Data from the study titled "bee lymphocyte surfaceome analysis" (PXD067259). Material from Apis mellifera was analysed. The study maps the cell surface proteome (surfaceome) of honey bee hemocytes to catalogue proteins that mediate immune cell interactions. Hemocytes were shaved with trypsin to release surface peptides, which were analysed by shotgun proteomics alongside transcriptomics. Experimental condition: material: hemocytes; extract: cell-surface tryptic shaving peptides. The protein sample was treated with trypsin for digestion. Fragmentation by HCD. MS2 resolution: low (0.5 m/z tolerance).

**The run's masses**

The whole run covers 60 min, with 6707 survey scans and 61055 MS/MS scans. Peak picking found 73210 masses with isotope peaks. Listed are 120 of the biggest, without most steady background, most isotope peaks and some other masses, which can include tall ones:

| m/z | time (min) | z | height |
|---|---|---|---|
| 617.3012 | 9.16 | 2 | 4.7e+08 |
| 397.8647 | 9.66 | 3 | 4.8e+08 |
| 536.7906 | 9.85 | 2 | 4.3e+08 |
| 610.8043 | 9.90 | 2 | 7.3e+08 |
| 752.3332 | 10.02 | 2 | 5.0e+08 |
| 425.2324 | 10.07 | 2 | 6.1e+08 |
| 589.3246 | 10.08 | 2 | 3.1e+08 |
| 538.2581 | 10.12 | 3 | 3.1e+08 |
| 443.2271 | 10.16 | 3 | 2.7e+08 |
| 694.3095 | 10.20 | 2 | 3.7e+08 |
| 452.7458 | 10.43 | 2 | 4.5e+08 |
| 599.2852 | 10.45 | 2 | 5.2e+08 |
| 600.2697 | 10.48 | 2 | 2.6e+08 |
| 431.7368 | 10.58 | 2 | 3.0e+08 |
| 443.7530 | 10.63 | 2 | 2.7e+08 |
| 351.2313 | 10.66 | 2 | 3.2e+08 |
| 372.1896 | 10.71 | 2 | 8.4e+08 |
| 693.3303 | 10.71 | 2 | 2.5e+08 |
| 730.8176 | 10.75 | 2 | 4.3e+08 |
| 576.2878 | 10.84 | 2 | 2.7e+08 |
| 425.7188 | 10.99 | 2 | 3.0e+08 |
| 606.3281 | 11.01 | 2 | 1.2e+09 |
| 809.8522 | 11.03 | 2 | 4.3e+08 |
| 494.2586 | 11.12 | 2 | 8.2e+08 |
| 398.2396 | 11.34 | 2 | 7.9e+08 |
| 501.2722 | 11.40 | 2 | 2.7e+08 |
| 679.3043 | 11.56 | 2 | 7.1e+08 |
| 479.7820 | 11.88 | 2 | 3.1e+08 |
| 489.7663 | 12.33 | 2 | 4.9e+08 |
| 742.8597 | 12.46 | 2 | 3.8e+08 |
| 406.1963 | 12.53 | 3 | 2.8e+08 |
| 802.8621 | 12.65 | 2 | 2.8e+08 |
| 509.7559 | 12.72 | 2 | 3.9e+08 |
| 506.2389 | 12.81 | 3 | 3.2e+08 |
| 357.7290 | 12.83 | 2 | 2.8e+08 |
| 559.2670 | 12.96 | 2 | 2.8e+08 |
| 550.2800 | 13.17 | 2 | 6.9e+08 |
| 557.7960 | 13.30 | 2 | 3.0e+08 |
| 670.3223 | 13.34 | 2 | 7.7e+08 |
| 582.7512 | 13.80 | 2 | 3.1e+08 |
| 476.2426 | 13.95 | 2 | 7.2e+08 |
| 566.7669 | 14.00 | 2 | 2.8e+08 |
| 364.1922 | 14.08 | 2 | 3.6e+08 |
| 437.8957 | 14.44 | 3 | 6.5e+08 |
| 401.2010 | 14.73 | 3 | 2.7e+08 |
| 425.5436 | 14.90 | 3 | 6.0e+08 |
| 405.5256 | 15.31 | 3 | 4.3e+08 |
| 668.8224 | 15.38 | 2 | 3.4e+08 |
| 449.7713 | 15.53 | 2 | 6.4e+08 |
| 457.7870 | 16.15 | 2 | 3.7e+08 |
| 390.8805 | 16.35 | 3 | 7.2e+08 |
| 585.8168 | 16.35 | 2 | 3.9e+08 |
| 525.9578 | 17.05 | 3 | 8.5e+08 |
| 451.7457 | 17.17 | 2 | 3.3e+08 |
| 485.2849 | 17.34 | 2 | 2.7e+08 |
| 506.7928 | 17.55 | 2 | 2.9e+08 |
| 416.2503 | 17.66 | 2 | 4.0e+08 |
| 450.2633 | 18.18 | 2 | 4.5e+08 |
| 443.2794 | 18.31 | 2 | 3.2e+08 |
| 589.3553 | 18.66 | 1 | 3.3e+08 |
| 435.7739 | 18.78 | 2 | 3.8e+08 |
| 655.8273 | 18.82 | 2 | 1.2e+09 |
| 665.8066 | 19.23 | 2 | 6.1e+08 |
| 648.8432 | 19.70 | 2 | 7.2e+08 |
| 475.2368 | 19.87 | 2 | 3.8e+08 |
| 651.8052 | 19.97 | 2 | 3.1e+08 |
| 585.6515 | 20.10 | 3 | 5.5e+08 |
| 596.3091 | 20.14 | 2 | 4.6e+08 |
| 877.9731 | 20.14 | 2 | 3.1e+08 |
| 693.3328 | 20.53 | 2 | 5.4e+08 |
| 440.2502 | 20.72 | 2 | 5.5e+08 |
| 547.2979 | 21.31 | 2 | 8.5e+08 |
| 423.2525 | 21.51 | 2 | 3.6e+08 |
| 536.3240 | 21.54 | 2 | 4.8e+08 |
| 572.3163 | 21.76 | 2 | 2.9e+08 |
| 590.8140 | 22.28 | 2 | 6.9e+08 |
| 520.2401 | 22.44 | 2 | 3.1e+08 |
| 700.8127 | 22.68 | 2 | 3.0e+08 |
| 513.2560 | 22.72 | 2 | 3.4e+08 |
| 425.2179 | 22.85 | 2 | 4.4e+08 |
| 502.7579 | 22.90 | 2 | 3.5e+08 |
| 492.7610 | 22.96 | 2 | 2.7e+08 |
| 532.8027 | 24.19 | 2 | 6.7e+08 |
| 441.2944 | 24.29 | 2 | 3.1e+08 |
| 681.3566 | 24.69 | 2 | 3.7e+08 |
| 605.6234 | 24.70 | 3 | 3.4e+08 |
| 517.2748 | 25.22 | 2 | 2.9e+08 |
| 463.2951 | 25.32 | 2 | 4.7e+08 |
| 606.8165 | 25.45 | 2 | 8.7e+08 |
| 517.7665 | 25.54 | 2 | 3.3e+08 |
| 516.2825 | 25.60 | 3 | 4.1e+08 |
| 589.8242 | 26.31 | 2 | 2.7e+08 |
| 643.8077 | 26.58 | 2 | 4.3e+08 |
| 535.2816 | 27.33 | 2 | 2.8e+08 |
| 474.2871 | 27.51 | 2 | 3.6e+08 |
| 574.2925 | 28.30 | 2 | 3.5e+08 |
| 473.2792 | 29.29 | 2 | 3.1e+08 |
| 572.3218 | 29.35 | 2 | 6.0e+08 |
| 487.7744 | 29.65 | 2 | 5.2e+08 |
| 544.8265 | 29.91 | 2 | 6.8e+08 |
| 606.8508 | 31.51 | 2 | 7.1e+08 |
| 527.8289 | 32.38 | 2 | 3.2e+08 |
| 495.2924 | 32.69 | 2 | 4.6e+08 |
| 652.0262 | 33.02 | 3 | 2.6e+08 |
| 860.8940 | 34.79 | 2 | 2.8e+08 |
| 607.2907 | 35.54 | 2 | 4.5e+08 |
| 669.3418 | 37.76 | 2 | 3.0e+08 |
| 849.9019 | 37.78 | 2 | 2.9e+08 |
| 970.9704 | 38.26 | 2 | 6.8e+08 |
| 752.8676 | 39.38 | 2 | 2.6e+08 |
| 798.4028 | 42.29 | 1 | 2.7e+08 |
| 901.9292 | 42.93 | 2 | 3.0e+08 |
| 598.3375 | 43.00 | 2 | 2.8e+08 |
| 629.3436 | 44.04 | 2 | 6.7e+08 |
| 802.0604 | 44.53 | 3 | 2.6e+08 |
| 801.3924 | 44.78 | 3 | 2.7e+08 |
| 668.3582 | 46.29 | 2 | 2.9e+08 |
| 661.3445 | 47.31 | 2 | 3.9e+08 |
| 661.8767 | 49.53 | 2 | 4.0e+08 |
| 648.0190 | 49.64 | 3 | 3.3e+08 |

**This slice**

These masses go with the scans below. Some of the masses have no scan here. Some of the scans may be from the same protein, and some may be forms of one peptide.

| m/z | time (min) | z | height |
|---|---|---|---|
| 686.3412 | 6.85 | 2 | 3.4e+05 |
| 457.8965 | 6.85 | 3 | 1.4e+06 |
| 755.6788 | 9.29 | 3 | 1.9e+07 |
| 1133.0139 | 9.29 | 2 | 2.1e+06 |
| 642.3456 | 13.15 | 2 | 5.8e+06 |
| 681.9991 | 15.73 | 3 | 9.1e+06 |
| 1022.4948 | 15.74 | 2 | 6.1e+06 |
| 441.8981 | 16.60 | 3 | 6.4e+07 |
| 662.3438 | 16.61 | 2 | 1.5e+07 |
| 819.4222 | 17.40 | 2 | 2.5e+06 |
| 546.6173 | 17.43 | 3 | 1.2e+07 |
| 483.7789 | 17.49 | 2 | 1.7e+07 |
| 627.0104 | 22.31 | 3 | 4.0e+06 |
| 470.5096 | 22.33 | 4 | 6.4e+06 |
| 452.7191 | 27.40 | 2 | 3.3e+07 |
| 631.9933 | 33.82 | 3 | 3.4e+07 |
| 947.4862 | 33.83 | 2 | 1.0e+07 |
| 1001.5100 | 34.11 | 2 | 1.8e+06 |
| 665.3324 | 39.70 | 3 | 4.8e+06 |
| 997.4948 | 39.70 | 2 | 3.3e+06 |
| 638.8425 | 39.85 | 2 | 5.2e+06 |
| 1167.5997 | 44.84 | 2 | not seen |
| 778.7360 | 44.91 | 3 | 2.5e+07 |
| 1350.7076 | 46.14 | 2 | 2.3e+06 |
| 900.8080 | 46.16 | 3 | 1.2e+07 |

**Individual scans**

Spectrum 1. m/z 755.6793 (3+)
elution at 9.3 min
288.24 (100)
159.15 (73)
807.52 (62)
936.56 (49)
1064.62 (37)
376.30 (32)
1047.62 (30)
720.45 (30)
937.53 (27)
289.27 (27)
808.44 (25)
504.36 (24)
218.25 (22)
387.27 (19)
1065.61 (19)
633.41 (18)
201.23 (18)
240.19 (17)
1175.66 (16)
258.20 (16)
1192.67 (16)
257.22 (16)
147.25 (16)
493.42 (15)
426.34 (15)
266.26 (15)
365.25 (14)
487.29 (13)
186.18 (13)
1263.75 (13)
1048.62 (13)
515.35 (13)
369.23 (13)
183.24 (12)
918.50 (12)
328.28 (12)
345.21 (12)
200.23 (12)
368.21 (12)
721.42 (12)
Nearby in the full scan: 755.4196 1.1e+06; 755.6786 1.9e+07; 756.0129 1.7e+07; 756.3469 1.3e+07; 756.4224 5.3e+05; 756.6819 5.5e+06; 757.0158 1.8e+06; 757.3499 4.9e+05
Labelled peaks: [(147.25, "y(1)"), (218.25, "y(2)"), (289.27, "y(3)"), (376.30, "y(4)"), (504.36, "y(5)"), (633.41, "y(6)"), (720.45, "y(7)"), (807.52, "y(8)"), (936.56, "y(9)"), (1064.62, "y(10)"), (1192.67, "y(11)"), (1263.75, "y(12)"), (159.15, "b(2)"), (288.24, "b(3)"), (387.27, "b(4)"), (515.35, "b(6)"), (258.20, "b(6)^2+"), (200.23, "y(2)-18"), (201.23, "y(2)-17"), (918.50, "y(9)-18"), (1047.62, "y(10)-17"), (1175.66, "y(11)-17"), (369.23, "b(4)-18"), (426.34, "b(5)-18"), (487.29, "y(5)-17 or a(6)"), (721.42, "y(7) isotope"), (808.44, "y(8) isotope"), (937.53, "y(9) isotope"), (1048.62, "y(10)-17 isotope"), (1065.61, "y(10) isotope")]
Candidate: SAEVGAGSSAANAQQESSEQSAAK
Reliability: near certain, 99%
From: Neurofilament heavy polypeptide (LOC725960, A0A7M7FZR7)

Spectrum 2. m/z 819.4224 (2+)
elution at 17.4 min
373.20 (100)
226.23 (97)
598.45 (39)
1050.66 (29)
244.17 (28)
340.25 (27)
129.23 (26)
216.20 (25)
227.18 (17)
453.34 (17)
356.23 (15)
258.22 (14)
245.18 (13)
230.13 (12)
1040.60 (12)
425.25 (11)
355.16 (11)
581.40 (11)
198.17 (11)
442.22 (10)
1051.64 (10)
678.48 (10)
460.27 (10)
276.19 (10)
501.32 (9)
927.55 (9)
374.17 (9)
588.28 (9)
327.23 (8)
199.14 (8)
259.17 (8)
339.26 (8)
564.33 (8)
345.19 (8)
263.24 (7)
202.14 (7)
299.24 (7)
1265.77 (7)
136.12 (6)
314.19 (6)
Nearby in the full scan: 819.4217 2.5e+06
Labelled peaks: [(276.19, "y(2)"), (501.32, "y(4)"), (598.45, "y(5)"), (1050.66, "y(9)"), (129.23, "b(2)"), (244.17, "b(3)"), (460.27, "b(5)"), (588.28, "b(6)"), (927.55, "b(9)"), (1040.60, "b(10)"), (258.22, "y(2)-18"), (356.23, "y(3)-17"), (581.40, "y(5)-17"), (226.23, "b(3)-18"), (355.16, "b(4)-18"), (442.22, "b(5)-18"), (216.20, "a(3)"), (345.19, "a(4)"), (373.20, "y(3) or b(4)"), (1051.64, "y(9) isotope")]
Candidate: AGDESKPELLPKPQE
Reliability: near certain, 99%
From: Neurofilament heavy polypeptide (LOC725960, A0A7M7FZR7)

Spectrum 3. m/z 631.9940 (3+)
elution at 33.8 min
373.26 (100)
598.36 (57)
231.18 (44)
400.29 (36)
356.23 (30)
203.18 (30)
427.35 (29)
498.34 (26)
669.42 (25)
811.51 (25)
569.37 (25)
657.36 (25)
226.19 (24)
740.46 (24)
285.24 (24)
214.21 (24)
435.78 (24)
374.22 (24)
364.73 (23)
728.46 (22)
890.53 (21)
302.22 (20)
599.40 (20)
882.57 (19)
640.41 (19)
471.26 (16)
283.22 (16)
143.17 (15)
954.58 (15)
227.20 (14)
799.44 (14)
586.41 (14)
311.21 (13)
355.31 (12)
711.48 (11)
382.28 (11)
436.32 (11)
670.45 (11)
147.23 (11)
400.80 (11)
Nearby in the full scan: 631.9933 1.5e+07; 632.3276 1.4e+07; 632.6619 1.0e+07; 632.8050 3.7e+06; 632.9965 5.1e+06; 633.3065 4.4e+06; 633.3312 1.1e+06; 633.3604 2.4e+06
Labelled peaks: [(147.23, "y(1)"), (598.36, "y(5)"), (669.42, "y(6)"), (740.46, "y(7)"), (811.51, "y(8)"), (882.57, "y(9)"), (231.18, "b(2)"), (302.22, "b(3)"), (586.41, "b(7)"), (657.36, "b(8)"), (728.46, "b(9)"), (799.44, "b(10)"), (400.29, "b(10)^2+"), (435.78, "b(11)^2+"), (471.26, "b(12)^2+"), (203.18, "a(2)"), (355.31, "y(3)-18 or b(4)-18"), (356.23, "y(3)-17 or b(4)-17"), (373.26, "y(3) or b(4)"), (599.40, "y(5) isotope"), (670.45, "y(6) isotope")]
Candidate: TEAAAAAAAAAAAAAAAPQPEK
Reliability: near certain, 99%
From: Neurofilament heavy polypeptide (LOC725960, A0A7M7FZR7)

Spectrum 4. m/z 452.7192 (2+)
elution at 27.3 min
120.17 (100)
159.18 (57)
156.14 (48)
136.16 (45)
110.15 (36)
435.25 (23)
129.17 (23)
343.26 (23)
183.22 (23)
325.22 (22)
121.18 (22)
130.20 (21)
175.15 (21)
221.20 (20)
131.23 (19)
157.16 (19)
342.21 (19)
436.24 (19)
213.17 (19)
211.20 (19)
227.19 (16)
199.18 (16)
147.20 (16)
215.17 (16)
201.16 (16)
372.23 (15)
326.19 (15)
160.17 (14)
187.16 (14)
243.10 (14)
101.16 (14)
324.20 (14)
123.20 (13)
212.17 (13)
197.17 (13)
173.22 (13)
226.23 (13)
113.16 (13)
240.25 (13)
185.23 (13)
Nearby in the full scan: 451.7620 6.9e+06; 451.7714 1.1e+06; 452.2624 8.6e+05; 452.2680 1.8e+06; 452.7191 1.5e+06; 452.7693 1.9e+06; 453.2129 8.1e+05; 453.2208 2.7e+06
Labelled peaks: no assignments
Candidate: no confident match

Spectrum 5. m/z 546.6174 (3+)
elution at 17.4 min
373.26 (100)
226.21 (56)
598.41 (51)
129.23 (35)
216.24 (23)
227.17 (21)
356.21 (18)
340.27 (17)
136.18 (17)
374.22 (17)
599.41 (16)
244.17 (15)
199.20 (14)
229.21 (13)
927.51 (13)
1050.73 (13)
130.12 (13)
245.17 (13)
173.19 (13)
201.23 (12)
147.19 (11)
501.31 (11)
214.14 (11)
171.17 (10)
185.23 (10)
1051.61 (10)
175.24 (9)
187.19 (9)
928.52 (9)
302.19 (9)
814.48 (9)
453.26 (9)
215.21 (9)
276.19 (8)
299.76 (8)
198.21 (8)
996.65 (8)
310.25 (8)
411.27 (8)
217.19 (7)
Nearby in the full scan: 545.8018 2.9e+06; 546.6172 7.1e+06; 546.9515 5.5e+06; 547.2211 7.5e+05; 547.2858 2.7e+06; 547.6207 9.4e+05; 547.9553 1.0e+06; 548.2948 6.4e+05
The same neutral mass as scan 2, in a different charge state and at about the same time. Shared peaks include that scan's b(2), b(3), b(9), y(2), y(4), y(5) and y(9).
Labelled peaks: [(276.19, "y(2)"), (501.31, "y(4)"), (598.41, "y(5)"), (299.76, "y(5)^2+"), (1050.73, "y(9)"), (129.23, "b(2)"), (244.17, "b(3)"), (187.19, "b(4)^2+"), (814.48, "b(8)"), (927.51, "b(9)"), (226.21, "b(3)-18"), (216.24, "a(3)"), (373.26, "y(3) or b(4)"), (599.41, "y(5) isotope"), (928.52, "b(9) isotope"), (1051.61, "y(9) isotope")]
Candidate: AGDESKPELLPKPQE
Reliability: near certain, 99%
From: Neurofilament heavy polypeptide (LOC725960, A0A7M7FZR7)

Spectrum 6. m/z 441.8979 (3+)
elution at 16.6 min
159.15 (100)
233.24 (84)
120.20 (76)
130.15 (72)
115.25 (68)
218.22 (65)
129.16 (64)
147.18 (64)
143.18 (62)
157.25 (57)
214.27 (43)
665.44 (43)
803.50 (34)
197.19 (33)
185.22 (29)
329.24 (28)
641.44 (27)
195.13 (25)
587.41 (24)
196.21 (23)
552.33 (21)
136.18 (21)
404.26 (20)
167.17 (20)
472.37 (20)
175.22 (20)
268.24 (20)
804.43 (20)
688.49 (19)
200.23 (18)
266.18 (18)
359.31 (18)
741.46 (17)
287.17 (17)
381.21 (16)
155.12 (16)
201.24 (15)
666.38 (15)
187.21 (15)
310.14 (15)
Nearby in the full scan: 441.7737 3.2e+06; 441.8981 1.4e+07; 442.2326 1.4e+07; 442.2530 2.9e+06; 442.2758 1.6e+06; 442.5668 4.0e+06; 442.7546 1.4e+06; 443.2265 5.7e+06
Labelled peaks: [(147.18, "y(1)"), (218.22, "y(2)"), (404.26, "y(3)"), (688.49, "y(6)"), (803.50, "y(7)"), (143.18, "b(2)"), (129.16, "y(1)-18"), (200.23, "y(2)-18"), (115.25, "a(2)"), (159.15, "imm W"), (804.43, "y(7) isotope")]
Candidate: AAIAGHDGNLWAK
Reliability: near certain, 99%
From: Profilin (Q6QEJ7)

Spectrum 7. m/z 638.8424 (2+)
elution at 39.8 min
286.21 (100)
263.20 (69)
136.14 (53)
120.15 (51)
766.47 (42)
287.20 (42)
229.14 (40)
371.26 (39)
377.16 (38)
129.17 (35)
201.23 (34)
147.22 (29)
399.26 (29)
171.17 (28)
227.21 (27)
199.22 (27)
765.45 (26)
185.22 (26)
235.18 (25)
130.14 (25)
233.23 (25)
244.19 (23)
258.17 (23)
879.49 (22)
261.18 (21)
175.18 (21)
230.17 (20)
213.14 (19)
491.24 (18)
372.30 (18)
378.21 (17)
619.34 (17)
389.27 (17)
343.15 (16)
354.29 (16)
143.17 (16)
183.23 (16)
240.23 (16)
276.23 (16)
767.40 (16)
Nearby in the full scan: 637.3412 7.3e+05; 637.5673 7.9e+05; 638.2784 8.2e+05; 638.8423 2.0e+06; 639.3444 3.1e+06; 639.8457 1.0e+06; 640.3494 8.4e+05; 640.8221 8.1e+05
Labelled peaks: [(147.22, "y(1)"), (276.23, "y(2)"), (389.27, "y(3)"), (765.45, "y(6)"), (171.17, "b(2)"), (286.21, "b(3)"), (399.26, "b(4)"), (129.17, "y(1)-18"), (143.17, "a(2)"), (258.17, "a(3) or y(2)-18"), (371.26, "a(4) or y(3)-18"), (120.15, "imm F")]
Candidate: LGDLIFNDIEK
Reliability: near certain, 99%
From: Dephospho-CoA kinase domain-containing protein (LOC550703, A0A7M7MKL7)

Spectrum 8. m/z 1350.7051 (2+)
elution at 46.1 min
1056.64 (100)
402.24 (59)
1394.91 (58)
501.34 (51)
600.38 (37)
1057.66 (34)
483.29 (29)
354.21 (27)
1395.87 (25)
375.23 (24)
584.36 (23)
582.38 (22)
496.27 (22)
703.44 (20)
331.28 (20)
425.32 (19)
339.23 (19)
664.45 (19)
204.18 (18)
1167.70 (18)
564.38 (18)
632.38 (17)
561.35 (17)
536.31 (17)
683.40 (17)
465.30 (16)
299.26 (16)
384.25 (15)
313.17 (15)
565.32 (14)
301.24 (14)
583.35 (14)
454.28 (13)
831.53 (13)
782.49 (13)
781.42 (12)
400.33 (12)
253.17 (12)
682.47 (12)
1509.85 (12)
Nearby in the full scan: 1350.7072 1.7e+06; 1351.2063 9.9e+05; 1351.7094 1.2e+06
Labelled peaks: [(375.23, "y(3)"), (561.35, "y(5)"), (632.38, "y(6)"), (703.44, "y(7)"), (831.53, "y(8)"), (1056.64, "y(10)"), (1394.91, "y(13)"), (1509.85, "y(14)"), (331.28, "b(3)"), (402.24, "b(4)"), (501.34, "b(5)"), (600.38, "b(6)"), (1167.70, "y(11)-17"), (313.17, "b(3)-18"), (384.25, "b(4)-18"), (483.29, "b(5)-18"), (582.38, "b(6)-18"), (682.47, "b(7)-17"), (1057.66, "y(10) isotope"), (1395.87, "y(13) isotope")]
Candidate: TTQAVVVSLYEDPIQPQQAASVVEK
Reliability: near certain, 99%
From: Profilin (Q6QEJ7)

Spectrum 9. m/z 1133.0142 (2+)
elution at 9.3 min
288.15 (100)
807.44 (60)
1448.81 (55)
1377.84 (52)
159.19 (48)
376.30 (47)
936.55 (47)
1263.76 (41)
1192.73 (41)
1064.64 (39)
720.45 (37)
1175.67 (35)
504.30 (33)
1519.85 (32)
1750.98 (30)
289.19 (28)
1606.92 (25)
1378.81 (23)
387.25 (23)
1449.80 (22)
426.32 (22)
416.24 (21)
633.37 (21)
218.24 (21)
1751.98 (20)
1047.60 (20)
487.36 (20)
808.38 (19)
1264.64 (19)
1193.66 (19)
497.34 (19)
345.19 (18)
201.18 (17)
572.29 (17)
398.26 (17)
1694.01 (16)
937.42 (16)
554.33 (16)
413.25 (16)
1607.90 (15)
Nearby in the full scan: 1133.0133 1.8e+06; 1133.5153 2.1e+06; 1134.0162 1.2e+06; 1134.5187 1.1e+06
Same neutral mass as scan 1, in a different charge state and at about the same time. Recurring here: scan 1's y(5), y(6), y(7), y(8), y(9), y(10), y(11) and y(12).
Labelled peaks: [(218.24, "y(2)"), (376.30, "y(4)"), (504.30, "y(5)"), (633.37, "y(6)"), (720.45, "y(7)"), (807.44, "y(8)"), (936.55, "y(9)"), (1064.64, "y(10)"), (1192.73, "y(11)"), (1263.76, "y(12)"), (1377.84, "y(13)"), (1448.81, "y(14)"), (1519.85, "y(15)"), (1606.92, "y(16)"), (1694.01, "y(17)"), (1750.98, "y(18)"), (159.19, "b(2)"), (288.15, "b(3)"), (387.25, "b(4)"), (572.29, "b(7)"), (201.18, "y(2)-17"), (1047.60, "y(10)-17"), (1175.67, "y(11)-17"), (426.32, "b(5)-18"), (497.34, "b(6)-18"), (554.33, "b(7)-18"), (416.24, "a(5)"), (487.36, "a(6) or y(5)-17"), (808.38, "y(8) isotope"), (937.42, "y(9) isotope"), (1193.66, "y(11) isotope"), (1264.64, "y(12) isotope"), (1378.81, "y(13) isotope"), (1449.80, "y(14) isotope"), (1607.90, "y(16) isotope"), (1751.98, "y(18) isotope")]
Candidate: SAEVGAGSSAANAQQESSEQSAAK
Reliability: near certain, 99%
From: Neurofilament heavy polypeptide (LOC725960, A0A7M7FZR7)

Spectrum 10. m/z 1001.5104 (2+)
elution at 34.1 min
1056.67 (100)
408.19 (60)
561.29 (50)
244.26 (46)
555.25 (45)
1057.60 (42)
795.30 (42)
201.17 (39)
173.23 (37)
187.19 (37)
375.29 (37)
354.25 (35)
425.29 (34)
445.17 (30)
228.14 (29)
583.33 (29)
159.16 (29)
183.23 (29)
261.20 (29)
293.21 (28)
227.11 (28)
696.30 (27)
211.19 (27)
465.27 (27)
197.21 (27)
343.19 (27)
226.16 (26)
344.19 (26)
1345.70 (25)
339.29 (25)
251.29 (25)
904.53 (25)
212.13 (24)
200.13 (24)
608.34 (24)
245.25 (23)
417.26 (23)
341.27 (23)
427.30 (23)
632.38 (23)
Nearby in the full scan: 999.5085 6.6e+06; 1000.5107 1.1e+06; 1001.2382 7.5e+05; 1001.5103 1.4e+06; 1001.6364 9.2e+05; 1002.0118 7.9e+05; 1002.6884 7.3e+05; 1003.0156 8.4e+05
Relative to scan 8, the neutral mass is about 698.39 Da lighter. Shared peaks include scan 8's y(3), y(5), y(6) and y(10).
Labelled peaks: [(375.29, "y(3)"), (561.29, "y(5)"), (632.38, "y(6)"), (1056.67, "y(10)"), (201.17, "b(2)"), (608.34, "b(5)"), (183.23, "b(2)-18"), (173.23, "a(2)"), (465.27, "a(4)"), (1057.60, "y(10) isotope")]
Candidate: SLYEDPIQPQQAASVVEK
Reliability: very likely, 90%
From: Profilin (Q6QEJ7)

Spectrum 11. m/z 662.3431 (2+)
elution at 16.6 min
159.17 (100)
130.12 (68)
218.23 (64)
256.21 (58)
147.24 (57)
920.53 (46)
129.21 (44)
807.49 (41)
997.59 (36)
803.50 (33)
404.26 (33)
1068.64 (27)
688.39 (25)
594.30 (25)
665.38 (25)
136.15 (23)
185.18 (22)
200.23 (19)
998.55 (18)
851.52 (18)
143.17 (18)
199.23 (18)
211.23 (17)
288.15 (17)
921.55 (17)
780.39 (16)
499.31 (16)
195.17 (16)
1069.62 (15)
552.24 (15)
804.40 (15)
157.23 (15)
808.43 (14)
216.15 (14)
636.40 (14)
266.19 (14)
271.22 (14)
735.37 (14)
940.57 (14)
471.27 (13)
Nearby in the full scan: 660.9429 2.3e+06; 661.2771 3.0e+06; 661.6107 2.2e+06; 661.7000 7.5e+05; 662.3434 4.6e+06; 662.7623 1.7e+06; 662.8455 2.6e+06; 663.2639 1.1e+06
The same neutral mass as scan 6, at another charge and at about the same time. Shared peaks include scan 6's b(2), y(1), y(2), y(3), y(6) and y(7).
Labelled peaks: [(147.24, "y(1)"), (218.23, "y(2)"), (404.26, "y(3)"), (688.39, "y(6)"), (803.50, "y(7)"), (940.57, "y(8)"), (997.59, "y(9)"), (1068.64, "y(10)"), (143.17, "b(2)"), (256.21, "b(3)"), (636.40, "b(7)"), (807.49, "b(9)"), (920.53, "b(10)"), (129.21, "y(1)-18"), (200.23, "y(2)-18"), (665.38, "a(8)"), (499.31, "y(9)^2+ or y(4)-18"), (159.17, "imm W"), (804.40, "y(7) isotope"), (808.43, "b(9) isotope"), (921.55, "b(10) isotope"), (998.55, "y(9) isotope"), (1069.62, "y(10) isotope")]
Candidate: AAIAGHDGNLWAK
Reliability: near certain, 99%
From: Profilin (Q6QEJ7)

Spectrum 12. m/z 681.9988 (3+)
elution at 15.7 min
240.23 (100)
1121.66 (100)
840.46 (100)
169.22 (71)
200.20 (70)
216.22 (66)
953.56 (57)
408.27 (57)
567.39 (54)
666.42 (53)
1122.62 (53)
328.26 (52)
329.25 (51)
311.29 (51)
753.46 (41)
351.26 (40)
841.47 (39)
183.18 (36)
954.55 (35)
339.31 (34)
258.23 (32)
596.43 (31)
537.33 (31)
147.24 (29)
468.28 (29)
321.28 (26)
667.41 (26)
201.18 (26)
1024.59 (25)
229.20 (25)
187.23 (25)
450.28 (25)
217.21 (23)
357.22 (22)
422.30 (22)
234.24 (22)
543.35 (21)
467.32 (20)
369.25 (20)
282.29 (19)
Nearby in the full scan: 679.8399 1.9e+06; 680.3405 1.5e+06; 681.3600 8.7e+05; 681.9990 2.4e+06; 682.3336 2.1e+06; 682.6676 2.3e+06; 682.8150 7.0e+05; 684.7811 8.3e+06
Labelled peaks: [(147.24, "y(1)"), (234.24, "y(2)"), (321.28, "y(3)"), (408.27, "y(4)"), (537.33, "y(5)"), (753.46, "y(7)"), (840.46, "y(8)"), (953.56, "y(9)"), (1024.59, "y(10)"), (1121.66, "y(11)"), (200.20, "b(2)"), (328.26, "b(3)"), (567.39, "b(6)"), (183.18, "b(2)-17"), (468.28, "a(5) or y(9)-18^2+"), (666.42, "y(6) or b(7)"), (841.47, "y(8) isotope"), (954.55, "y(9) isotope"), (1122.62, "y(11) isotope")]
Candidate: AQQPAAVEQPALSSEESSSK
Reliability: near certain, 99%
From: Neurofilament heavy polypeptide (LOC725960, A0A7M7FZR7)

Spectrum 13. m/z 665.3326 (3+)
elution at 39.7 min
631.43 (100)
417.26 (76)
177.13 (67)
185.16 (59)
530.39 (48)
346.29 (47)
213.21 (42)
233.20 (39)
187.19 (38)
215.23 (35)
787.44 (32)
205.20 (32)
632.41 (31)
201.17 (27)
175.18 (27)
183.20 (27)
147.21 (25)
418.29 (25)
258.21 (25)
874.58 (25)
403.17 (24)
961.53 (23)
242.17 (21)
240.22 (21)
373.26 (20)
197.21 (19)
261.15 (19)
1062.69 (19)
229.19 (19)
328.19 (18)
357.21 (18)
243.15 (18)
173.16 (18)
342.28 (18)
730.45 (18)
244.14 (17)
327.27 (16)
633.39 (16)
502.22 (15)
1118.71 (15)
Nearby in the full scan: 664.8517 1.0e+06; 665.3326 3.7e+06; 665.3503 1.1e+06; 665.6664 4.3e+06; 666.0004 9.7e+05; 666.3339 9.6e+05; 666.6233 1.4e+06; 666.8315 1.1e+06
Labelled peaks: [(175.18, "y(1)"), (346.29, "y(3)"), (417.26, "y(4)"), (530.39, "y(5)"), (631.43, "y(6)"), (730.45, "y(7)"), (787.44, "y(8)"), (874.58, "y(9)"), (961.53, "y(10)"), (1062.69, "y(11)"), (205.20, "b(2)"), (328.19, "y(3)-18"), (187.19, "b(2)-18"), (177.13, "a(2)"), (418.29, "y(4) isotope"), (632.41, "y(6) isotope")]
Candidate: GFEEQDILTSSGVTLAGNR
Reliability: near certain, 99%
From: Profilin (Q6QEJ7)

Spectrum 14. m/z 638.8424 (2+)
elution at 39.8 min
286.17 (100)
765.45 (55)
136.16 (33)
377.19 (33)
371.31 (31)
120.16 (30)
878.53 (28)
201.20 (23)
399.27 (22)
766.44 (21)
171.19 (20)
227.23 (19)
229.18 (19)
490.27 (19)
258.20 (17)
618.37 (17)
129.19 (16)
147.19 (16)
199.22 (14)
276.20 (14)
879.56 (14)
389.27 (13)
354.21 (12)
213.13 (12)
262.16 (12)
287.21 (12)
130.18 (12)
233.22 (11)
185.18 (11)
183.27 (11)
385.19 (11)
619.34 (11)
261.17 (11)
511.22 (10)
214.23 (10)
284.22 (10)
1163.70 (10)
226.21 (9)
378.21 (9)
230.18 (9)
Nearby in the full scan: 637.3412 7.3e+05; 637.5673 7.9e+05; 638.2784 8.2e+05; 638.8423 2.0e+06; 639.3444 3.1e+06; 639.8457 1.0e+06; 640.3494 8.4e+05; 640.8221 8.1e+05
The same precursor as scan 7 and at about the same time. The peaks in common include scan 7's b(2), b(3), b(4), y(1), y(2), y(3) and y(6).
Labelled peaks: [(147.19, "y(1)"), (276.20, "y(2)"), (389.27, "y(3)"), (618.37, "y(5)"), (765.45, "y(6)"), (878.53, "y(7)"), (1163.70, "y(10)"), (171.19, "b(2)"), (286.17, "b(3)"), (399.27, "b(4)"), (129.19, "y(1)-18"), (258.20, "a(3) or y(2)-18"), (371.31, "a(4) or y(3)-18"), (120.16, "imm F"), (766.44, "y(6) isotope"), (879.56, "y(7) isotope")]
Candidate: LGDLIFNDIEK
Reliability: near certain, 99%
From: Dephospho-CoA kinase domain-containing protein (LOC550703, A0A7M7MKL7)

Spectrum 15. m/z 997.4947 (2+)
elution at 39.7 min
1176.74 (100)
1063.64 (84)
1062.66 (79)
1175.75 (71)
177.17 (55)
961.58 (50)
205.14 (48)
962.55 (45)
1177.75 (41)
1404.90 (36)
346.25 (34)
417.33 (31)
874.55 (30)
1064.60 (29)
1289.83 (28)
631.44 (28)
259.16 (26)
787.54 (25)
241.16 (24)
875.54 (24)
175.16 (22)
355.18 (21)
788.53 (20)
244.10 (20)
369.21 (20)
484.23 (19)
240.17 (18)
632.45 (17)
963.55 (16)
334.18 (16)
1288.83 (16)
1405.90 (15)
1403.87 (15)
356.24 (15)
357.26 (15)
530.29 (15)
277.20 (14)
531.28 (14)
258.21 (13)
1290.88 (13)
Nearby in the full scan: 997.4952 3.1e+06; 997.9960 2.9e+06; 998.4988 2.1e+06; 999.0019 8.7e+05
Same neutral mass as scan 13, in a different charge state and at about the same time. Shared peaks include that scan's y(3), y(4), y(5), y(6), y(8), y(9), y(10) and y(11).
Labelled peaks: [(175.16, "y(1)"), (346.25, "y(3)"), (417.33, "y(4)"), (530.29, "y(5)"), (631.44, "y(6)"), (787.54, "y(8)"), (874.55, "y(9)"), (961.58, "y(10)"), (1062.66, "y(11)"), (1175.75, "y(12)"), (1288.83, "y(13)"), (1403.87, "y(14)"), (205.14, "b(2)"), (334.18, "b(3)"), (177.17, "a(2)")]
Candidate: GFEEQDILTSSGVTLAGNR
Reliability: near certain, 99%
From: Profilin (Q6QEJ7)

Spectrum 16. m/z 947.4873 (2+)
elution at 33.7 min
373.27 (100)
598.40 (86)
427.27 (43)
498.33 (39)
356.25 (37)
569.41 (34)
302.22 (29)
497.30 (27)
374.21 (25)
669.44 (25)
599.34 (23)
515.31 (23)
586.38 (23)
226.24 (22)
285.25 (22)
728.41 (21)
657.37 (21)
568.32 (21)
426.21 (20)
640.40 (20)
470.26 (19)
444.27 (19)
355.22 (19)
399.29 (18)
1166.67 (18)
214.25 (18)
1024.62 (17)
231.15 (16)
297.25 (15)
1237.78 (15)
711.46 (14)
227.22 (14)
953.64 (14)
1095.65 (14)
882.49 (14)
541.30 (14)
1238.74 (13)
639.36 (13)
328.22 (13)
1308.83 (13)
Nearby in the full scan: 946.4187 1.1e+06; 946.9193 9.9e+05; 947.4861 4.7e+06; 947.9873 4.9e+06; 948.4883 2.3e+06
Same neutral mass as scan 3, at another charge and at about the same time. The peaks in common include that scan's b(2), b(3), b(7), b(8), b(9), y(5), y(6) and y(9).
Labelled peaks: [(598.40, "y(5)"), (669.44, "y(6)"), (882.49, "y(9)"), (953.64, "y(10)"), (1024.62, "y(11)"), (1095.65, "y(12)"), (1166.67, "y(13)"), (1237.78, "y(14)"), (1308.83, "y(15)"), (231.15, "b(2)"), (302.22, "b(3)"), (444.27, "b(5)"), (515.31, "b(6)"), (586.38, "b(7)"), (657.37, "b(8)"), (728.41, "b(9)"), (356.25, "y(3)-17"), (426.21, "b(5)-18"), (497.30, "b(6)-18"), (568.32, "b(7)-18"), (639.36, "b(8)-18"), (640.40, "b(8)-17"), (355.22, "b(4)-18 or y(3)-18"), (373.27, "y(3) or b(4)"), (599.34, "y(5) isotope"), (1238.74, "y(14) isotope")]
Candidate: TEAAAAAAAAAAAAAAAPQPEK
Reliability: near certain, 99%
From: Neurofilament heavy polypeptide (LOC725960, A0A7M7FZR7)

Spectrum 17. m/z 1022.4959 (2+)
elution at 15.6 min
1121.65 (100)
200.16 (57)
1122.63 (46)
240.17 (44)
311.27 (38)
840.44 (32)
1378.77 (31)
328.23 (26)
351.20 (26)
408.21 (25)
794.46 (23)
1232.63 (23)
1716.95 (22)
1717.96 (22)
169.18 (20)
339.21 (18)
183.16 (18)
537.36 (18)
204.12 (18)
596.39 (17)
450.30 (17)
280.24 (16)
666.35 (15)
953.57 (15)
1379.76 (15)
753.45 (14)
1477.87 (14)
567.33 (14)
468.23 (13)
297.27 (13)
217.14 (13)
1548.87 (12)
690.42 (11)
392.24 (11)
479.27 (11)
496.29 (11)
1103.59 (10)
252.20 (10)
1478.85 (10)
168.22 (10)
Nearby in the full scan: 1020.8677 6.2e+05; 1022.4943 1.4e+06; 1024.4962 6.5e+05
Same neutral mass as scan 12, at another charge and at about the same time. The peaks in common include scan 12's b(2), b(3), b(6), y(5), y(7), y(8), y(9) and y(11).
Labelled peaks: [(537.36, "y(5)"), (753.45, "y(7)"), (840.44, "y(8)"), (953.57, "y(9)"), (1121.65, "y(11)"), (1477.87, "y(14)"), (1548.87, "y(15)"), (1716.95, "y(17)"), (200.16, "b(2)"), (328.23, "b(3)"), (496.29, "b(5)"), (567.33, "b(6)"), (217.14, "y(2)-17"), (1103.59, "y(11)-18"), (1232.63, "y(12)-17"), (183.16, "b(2)-17"), (311.27, "b(3)-17"), (479.27, "b(5)-17"), (408.21, "y(4) or b(4)-17"), (666.35, "y(6) or b(7)"), (1378.77, "y(13) or b(14)"), (1122.63, "y(11) isotope"), (1478.85, "y(14) isotope"), (1717.96, "y(17) isotope")]
Candidate: AQQPAAVEQPALSSEESSSK
Reliability: near certain, 99%
From: Neurofilament heavy polypeptide (LOC725960, A0A7M7FZR7)

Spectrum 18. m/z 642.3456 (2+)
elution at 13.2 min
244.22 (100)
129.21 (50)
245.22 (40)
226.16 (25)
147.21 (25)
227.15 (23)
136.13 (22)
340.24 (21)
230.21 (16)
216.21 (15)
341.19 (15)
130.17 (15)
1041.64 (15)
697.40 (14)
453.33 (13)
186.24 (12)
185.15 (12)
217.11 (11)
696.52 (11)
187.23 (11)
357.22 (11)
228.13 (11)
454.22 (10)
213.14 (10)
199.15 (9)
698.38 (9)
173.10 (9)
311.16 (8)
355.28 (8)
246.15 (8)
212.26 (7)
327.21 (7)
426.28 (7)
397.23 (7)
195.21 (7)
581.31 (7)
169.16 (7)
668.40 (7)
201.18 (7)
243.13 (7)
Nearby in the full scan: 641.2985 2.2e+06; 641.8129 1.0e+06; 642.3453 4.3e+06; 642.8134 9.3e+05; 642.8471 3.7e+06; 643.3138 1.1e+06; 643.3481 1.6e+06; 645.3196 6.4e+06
Against scan 2, the neutral mass is about 354.15 Da lighter. Moved by the same mass: that scan's y(4) to 147.21 (y(1) here), y(5) to 244.22 (y(2) here), y(9) to 696.52 (y(6) here).
Labelled peaks: [(147.21, "y(1)"), (244.22, "y(2)"), (357.22, "y(3)"), (696.52, "y(6)"), (453.33, "y(4)-17"), (581.31, "y(5)-18"), (226.16, "b(3)-18"), (355.28, "b(4)-18"), (668.40, "b(7)-17"), (216.21, "a(3)"), (129.21, "b(2) or y(1)-18")]
Candidate: AGDESKPELLPK
Reliability: likely, 75%
Competing matches: none of these [long shot, 25%]
From: Neurofilament heavy polypeptide (LOC725960, A0A7M7FZR7), if the peptide is right

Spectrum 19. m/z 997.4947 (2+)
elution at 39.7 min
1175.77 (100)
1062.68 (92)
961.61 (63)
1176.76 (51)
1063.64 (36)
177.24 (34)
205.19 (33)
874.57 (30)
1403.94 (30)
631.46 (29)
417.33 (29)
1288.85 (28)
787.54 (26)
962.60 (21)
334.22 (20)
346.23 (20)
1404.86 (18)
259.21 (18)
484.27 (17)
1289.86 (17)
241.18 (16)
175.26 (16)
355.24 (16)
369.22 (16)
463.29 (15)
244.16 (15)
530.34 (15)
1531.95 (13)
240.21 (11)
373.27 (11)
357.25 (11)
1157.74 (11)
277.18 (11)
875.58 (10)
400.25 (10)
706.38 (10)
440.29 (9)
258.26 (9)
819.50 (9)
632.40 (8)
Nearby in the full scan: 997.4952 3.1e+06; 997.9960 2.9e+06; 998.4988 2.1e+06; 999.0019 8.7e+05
Same precursor as scan 15 and at about the same time. Recurring here: that scan's y(6), y(8), y(9), y(10), y(11), y(12), y(13) and y(14).
Labelled peaks: [(175.26, "y(1)"), (346.23, "y(3)"), (417.33, "y(4)"), (530.34, "y(5)"), (631.46, "y(6)"), (787.54, "y(8)"), (874.57, "y(9)"), (961.61, "y(10)"), (1062.68, "y(11)"), (1175.77, "y(12)"), (1288.85, "y(13)"), (1403.94, "y(14)"), (1531.95, "y(15)"), (205.19, "b(2)"), (334.22, "b(3)"), (463.29, "b(4)"), (706.38, "b(6)"), (819.50, "b(7)"), (400.25, "y(4)-17"), (1157.74, "y(12)-18"), (177.24, "a(2)"), (632.40, "y(6) isotope"), (875.58, "y(9) isotope"), (962.60, "y(10) isotope"), (1063.64, "y(11) isotope"), (1176.76, "y(12) isotope"), (1289.86, "y(13) isotope"), (1404.86, "y(14) isotope")]
Candidate: GFEEQDILTSSGVTLAGNR
Reliability: near certain, 99%
From: Profilin (Q6QEJ7)

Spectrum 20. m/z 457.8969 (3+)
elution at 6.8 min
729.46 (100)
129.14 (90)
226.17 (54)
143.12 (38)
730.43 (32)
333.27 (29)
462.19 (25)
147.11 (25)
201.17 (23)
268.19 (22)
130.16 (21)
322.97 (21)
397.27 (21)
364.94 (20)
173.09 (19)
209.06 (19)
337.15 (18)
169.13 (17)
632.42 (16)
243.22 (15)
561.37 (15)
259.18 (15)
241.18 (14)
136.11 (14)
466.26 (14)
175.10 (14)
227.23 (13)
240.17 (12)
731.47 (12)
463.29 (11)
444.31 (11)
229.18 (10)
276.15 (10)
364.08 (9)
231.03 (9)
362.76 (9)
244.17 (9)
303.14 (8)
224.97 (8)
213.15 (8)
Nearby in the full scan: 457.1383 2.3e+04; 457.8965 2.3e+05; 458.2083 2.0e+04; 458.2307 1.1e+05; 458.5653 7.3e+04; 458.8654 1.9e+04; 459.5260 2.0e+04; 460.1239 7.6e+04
Labelled peaks: [(147.11, "y(1)"), (276.15, "y(2)"), (333.27, "y(3)"), (462.19, "y(4)"), (561.37, "y(5)"), (632.42, "y(6)"), (729.46, "y(7)"), (143.12, "b(2)"), (129.14, "y(1)-18"), (259.18, "y(2)-17"), (444.31, "y(4)-18"), (397.27, "b(8)-18^2+"), (730.43, "y(7) isotope")]
Candidate: AAEENKPAVEGEK
Reliability: near certain, 99%
From: Neurofilament heavy polypeptide (LOC725960, A0A7M7FZR7)

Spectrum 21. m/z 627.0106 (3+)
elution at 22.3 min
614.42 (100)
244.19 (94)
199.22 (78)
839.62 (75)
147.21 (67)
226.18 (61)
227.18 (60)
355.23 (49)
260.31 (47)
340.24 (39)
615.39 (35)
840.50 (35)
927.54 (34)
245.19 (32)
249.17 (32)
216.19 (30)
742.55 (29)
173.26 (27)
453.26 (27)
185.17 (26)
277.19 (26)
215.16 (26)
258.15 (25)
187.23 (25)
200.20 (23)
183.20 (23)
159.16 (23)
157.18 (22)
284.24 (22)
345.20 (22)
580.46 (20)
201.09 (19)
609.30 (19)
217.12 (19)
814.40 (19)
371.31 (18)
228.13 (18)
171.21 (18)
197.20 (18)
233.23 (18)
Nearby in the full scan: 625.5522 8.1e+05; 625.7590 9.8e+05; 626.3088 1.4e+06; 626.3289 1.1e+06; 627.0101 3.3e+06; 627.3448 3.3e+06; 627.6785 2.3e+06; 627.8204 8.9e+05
Compared with scan 5, the neutral mass is about 241.18 Da heavier. Shared peaks include that scan's b(3), b(4)^2+, b(8) and b(9). Shifted by that mass: scan 5's y(4) to 742.55 (y(6) here), y(5) to 839.62 (y(7) here).
Labelled peaks: [(147.21, "y(1)"), (260.31, "y(2)"), (614.42, "y(5)"), (742.55, "y(6)"), (839.62, "y(7)"), (244.19, "b(3)"), (187.23, "b(4)^2+"), (814.40, "b(8)"), (927.54, "b(9)"), (371.31, "y(3)-18"), (226.18, "b(3)-18"), (355.23, "b(4)-18"), (216.19, "a(3)"), (345.20, "a(4)"), (615.39, "y(5) isotope"), (840.50, "y(7) isotope")]
Candidate: AGDESKPELLPKPQELK
Reliability: near certain, 99%
From: Neurofilament heavy polypeptide (LOC725960, A0A7M7FZR7)

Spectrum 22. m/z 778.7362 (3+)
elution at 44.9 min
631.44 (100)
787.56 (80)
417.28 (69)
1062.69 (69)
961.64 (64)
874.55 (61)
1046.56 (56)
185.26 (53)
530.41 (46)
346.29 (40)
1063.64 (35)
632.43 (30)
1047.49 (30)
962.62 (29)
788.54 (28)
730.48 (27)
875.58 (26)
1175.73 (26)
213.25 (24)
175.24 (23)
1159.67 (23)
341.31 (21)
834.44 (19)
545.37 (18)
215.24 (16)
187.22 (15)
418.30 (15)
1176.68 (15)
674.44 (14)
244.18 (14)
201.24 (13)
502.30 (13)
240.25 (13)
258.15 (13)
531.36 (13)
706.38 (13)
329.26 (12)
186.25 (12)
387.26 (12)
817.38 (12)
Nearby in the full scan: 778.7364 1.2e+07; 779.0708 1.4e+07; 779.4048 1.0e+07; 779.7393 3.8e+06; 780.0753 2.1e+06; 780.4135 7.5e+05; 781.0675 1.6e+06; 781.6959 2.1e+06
Relative to scan 13, this peptide measures about 340.21 Da heavier. The peaks in common include scan 13's y(4), y(5), y(6), y(7), y(8), y(9), y(10) and y(11). Shifted by that mass: that scan's b(2) to 545.37 (b(5) here).
Labelled peaks: [(175.24, "y(1)"), (346.29, "y(3)"), (417.28, "y(4)"), (530.41, "y(5)"), (631.44, "y(6)"), (730.48, "y(7)"), (787.56, "y(8)"), (874.55, "y(9)"), (961.64, "y(10)"), (1062.69, "y(11)"), (1175.73, "y(12)"), (213.25, "b(2)"), (341.31, "b(3)"), (545.37, "b(5)"), (674.44, "b(6)"), (1046.56, "b(9)"), (1159.67, "b(10)"), (329.26, "y(3)-17"), (185.26, "a(2)"), (418.30, "y(4) isotope"), (531.36, "y(5) isotope"), (632.43, "y(6) isotope"), (788.54, "y(8) isotope"), (875.58, "y(9) isotope"), (962.62, "y(10) isotope"), (1047.49, "b(9) isotope"), (1063.64, "y(11) isotope"), (1176.68, "y(12) isotope")]
Candidate: LVQGFEEQDILTSSGVTLAGNR
Reliability: near certain, 99%
From: Profilin (Q6QEJ7)

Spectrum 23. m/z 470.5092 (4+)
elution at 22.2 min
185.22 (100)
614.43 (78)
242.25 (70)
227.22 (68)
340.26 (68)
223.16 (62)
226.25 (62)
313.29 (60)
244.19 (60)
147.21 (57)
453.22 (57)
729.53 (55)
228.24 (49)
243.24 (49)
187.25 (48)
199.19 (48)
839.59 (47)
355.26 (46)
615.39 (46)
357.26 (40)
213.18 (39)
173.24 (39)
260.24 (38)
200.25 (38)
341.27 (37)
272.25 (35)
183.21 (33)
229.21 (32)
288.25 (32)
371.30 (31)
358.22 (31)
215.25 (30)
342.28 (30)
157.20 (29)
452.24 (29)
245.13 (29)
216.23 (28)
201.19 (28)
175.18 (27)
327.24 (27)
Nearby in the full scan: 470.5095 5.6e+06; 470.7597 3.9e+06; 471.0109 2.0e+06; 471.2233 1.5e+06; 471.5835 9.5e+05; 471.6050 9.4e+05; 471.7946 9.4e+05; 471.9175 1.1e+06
Same neutral mass as scan 21, in a different charge state and at about the same time. Shared peaks include scan 21's b(3), y(1), y(2), y(5) and y(7).
Labelled peaks: [(147.21, "y(1)"), (260.24, "y(2)"), (614.43, "y(5)"), (839.59, "y(7)"), (244.19, "b(3)"), (242.25, "y(2)-18")]
Candidate: AGDESKPELLPKPQELK
Reliability: very likely, 90%
From: Neurofilament heavy polypeptide (LOC725960, A0A7M7FZR7)

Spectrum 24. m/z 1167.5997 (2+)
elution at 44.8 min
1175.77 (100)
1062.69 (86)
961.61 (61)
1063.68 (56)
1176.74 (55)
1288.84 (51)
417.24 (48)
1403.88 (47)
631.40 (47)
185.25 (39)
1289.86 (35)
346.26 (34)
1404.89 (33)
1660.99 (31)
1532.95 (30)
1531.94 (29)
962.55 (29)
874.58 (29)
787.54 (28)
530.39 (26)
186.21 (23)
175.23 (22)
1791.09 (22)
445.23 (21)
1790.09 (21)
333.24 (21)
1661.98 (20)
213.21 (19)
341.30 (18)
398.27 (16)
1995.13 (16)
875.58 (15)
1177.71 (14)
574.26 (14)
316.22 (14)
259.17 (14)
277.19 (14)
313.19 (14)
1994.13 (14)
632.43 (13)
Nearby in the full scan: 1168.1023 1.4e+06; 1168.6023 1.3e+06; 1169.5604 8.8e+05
The same neutral mass as scan 22, in a different charge state and at about the same time. Shared peaks include that scan's y(4), y(5), y(6), y(8), y(9), y(10), y(11) and y(12).
Labelled peaks: [(175.23, "y(1)"), (346.26, "y(3)"), (417.24, "y(4)"), (530.39, "y(5)"), (631.40, "y(6)"), (787.54, "y(8)"), (874.58, "y(9)"), (961.61, "y(10)"), (1062.69, "y(11)"), (1175.77, "y(12)"), (1288.84, "y(13)"), (1403.88, "y(14)"), (1531.94, "y(15)"), (1660.99, "y(16)"), (1790.09, "y(17)"), (1994.13, "y(19)"), (213.21, "b(2)"), (341.30, "b(3)"), (398.27, "b(4)"), (185.25, "a(2)"), (313.19, "a(3)"), (632.43, "y(6) isotope"), (875.58, "y(9) isotope"), (962.55, "y(10) isotope"), (1063.68, "y(11) isotope"), (1176.74, "y(12) isotope"), (1289.86, "y(13) isotope"), (1404.89, "y(14) isotope"), (1532.95, "y(15) isotope"), (1661.98, "y(16) isotope"), (1791.09, "y(17) isotope"), (1995.13, "y(19) isotope")]
Candidate: LVQGFEEQDILTSSGVTLAGNR
Reliability: near certain, 99%
From: Profilin (Q6QEJ7)

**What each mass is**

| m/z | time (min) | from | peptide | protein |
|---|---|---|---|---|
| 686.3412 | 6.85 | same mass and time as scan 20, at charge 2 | AAEENKPAVEGEK | Neurofilament heavy polypeptide (A0A7M7FZR7) |
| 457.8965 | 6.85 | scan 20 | AAEENKPAVEGEK | Neurofilament heavy polypeptide (A0A7M7FZR7) |
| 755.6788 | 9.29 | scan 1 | SAEVGAGSSAANAQQESSEQSAAK | Neurofilament heavy polypeptide (A0A7M7FZR7) |
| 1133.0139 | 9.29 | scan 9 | SAEVGAGSSAANAQQESSEQSAAK | Neurofilament heavy polypeptide (A0A7M7FZR7) |
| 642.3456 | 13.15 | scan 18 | AGDESKPELLPK (uncertain) | Neurofilament heavy polypeptide (A0A7M7FZR7), if the peptide is right |
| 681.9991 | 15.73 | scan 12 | AQQPAAVEQPALSSEESSSK | Neurofilament heavy polypeptide (A0A7M7FZR7) |
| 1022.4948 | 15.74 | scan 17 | AQQPAAVEQPALSSEESSSK | Neurofilament heavy polypeptide (A0A7M7FZR7) |
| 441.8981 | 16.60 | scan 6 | AAIAGHDGNLWAK | Profilin (Q6QEJ7) |
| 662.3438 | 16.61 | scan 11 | AAIAGHDGNLWAK | Profilin (Q6QEJ7) |
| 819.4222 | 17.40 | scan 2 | AGDESKPELLPKPQE | Neurofilament heavy polypeptide (A0A7M7FZR7) |
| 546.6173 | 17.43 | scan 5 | AGDESKPELLPKPQE | Neurofilament heavy polypeptide (A0A7M7FZR7) |
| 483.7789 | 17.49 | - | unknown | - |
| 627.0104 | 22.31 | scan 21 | AGDESKPELLPKPQELK | Neurofilament heavy polypeptide (A0A7M7FZR7) |
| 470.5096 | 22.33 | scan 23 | AGDESKPELLPKPQELK | Neurofilament heavy polypeptide (A0A7M7FZR7) |
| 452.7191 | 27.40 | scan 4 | unknown | - |
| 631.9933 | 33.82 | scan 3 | TEAAAAAAAAAAAAAAAPQPEK | Neurofilament heavy polypeptide (A0A7M7FZR7) |
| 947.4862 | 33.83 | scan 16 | TEAAAAAAAAAAAAAAAPQPEK | Neurofilament heavy polypeptide (A0A7M7FZR7) |
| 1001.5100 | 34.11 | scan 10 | SLYEDPIQPQQAASVVEK | Profilin (Q6QEJ7) |
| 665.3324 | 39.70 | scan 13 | GFEEQDILTSSGVTLAGNR | Profilin (Q6QEJ7) |
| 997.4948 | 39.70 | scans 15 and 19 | GFEEQDILTSSGVTLAGNR | Profilin (Q6QEJ7) |
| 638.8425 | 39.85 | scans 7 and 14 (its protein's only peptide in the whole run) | LGDLIFNDIEK | Dephospho-CoA kinase domain-containing protein (A0A7M7MKL7) (rests on one peptide) |
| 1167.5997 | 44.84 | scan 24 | LVQGFEEQDILTSSGVTLAGNR | Profilin (Q6QEJ7) |
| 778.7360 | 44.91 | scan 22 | LVQGFEEQDILTSSGVTLAGNR | Profilin (Q6QEJ7) |
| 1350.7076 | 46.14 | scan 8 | TTQAVVVSLYEDPIQPQQAASVVEK | Profilin (Q6QEJ7) |
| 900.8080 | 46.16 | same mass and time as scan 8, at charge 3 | TTQAVVVSLYEDPIQPQQAASVVEK | Profilin (Q6QEJ7) |

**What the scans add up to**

- Scans 1, 2, 3, 5, 9, 12, 16, 17, 20, 21 and 23: 6 peptides of Neurofilament heavy polypeptide (LOC725960, A0A7M7FZR7). These scans cover residues 309-341, 346-367, 371-394 and 474-490 of its 491 residues. Scan 18 may belong here too.
- Scans 6, 8, 10, 11, 13, 15, 19, 22 and 24: 5 peptides of Profilin (Q6QEJ7). These scans cover residues 20-32, 46-67 and 92-116 of its 126 residues.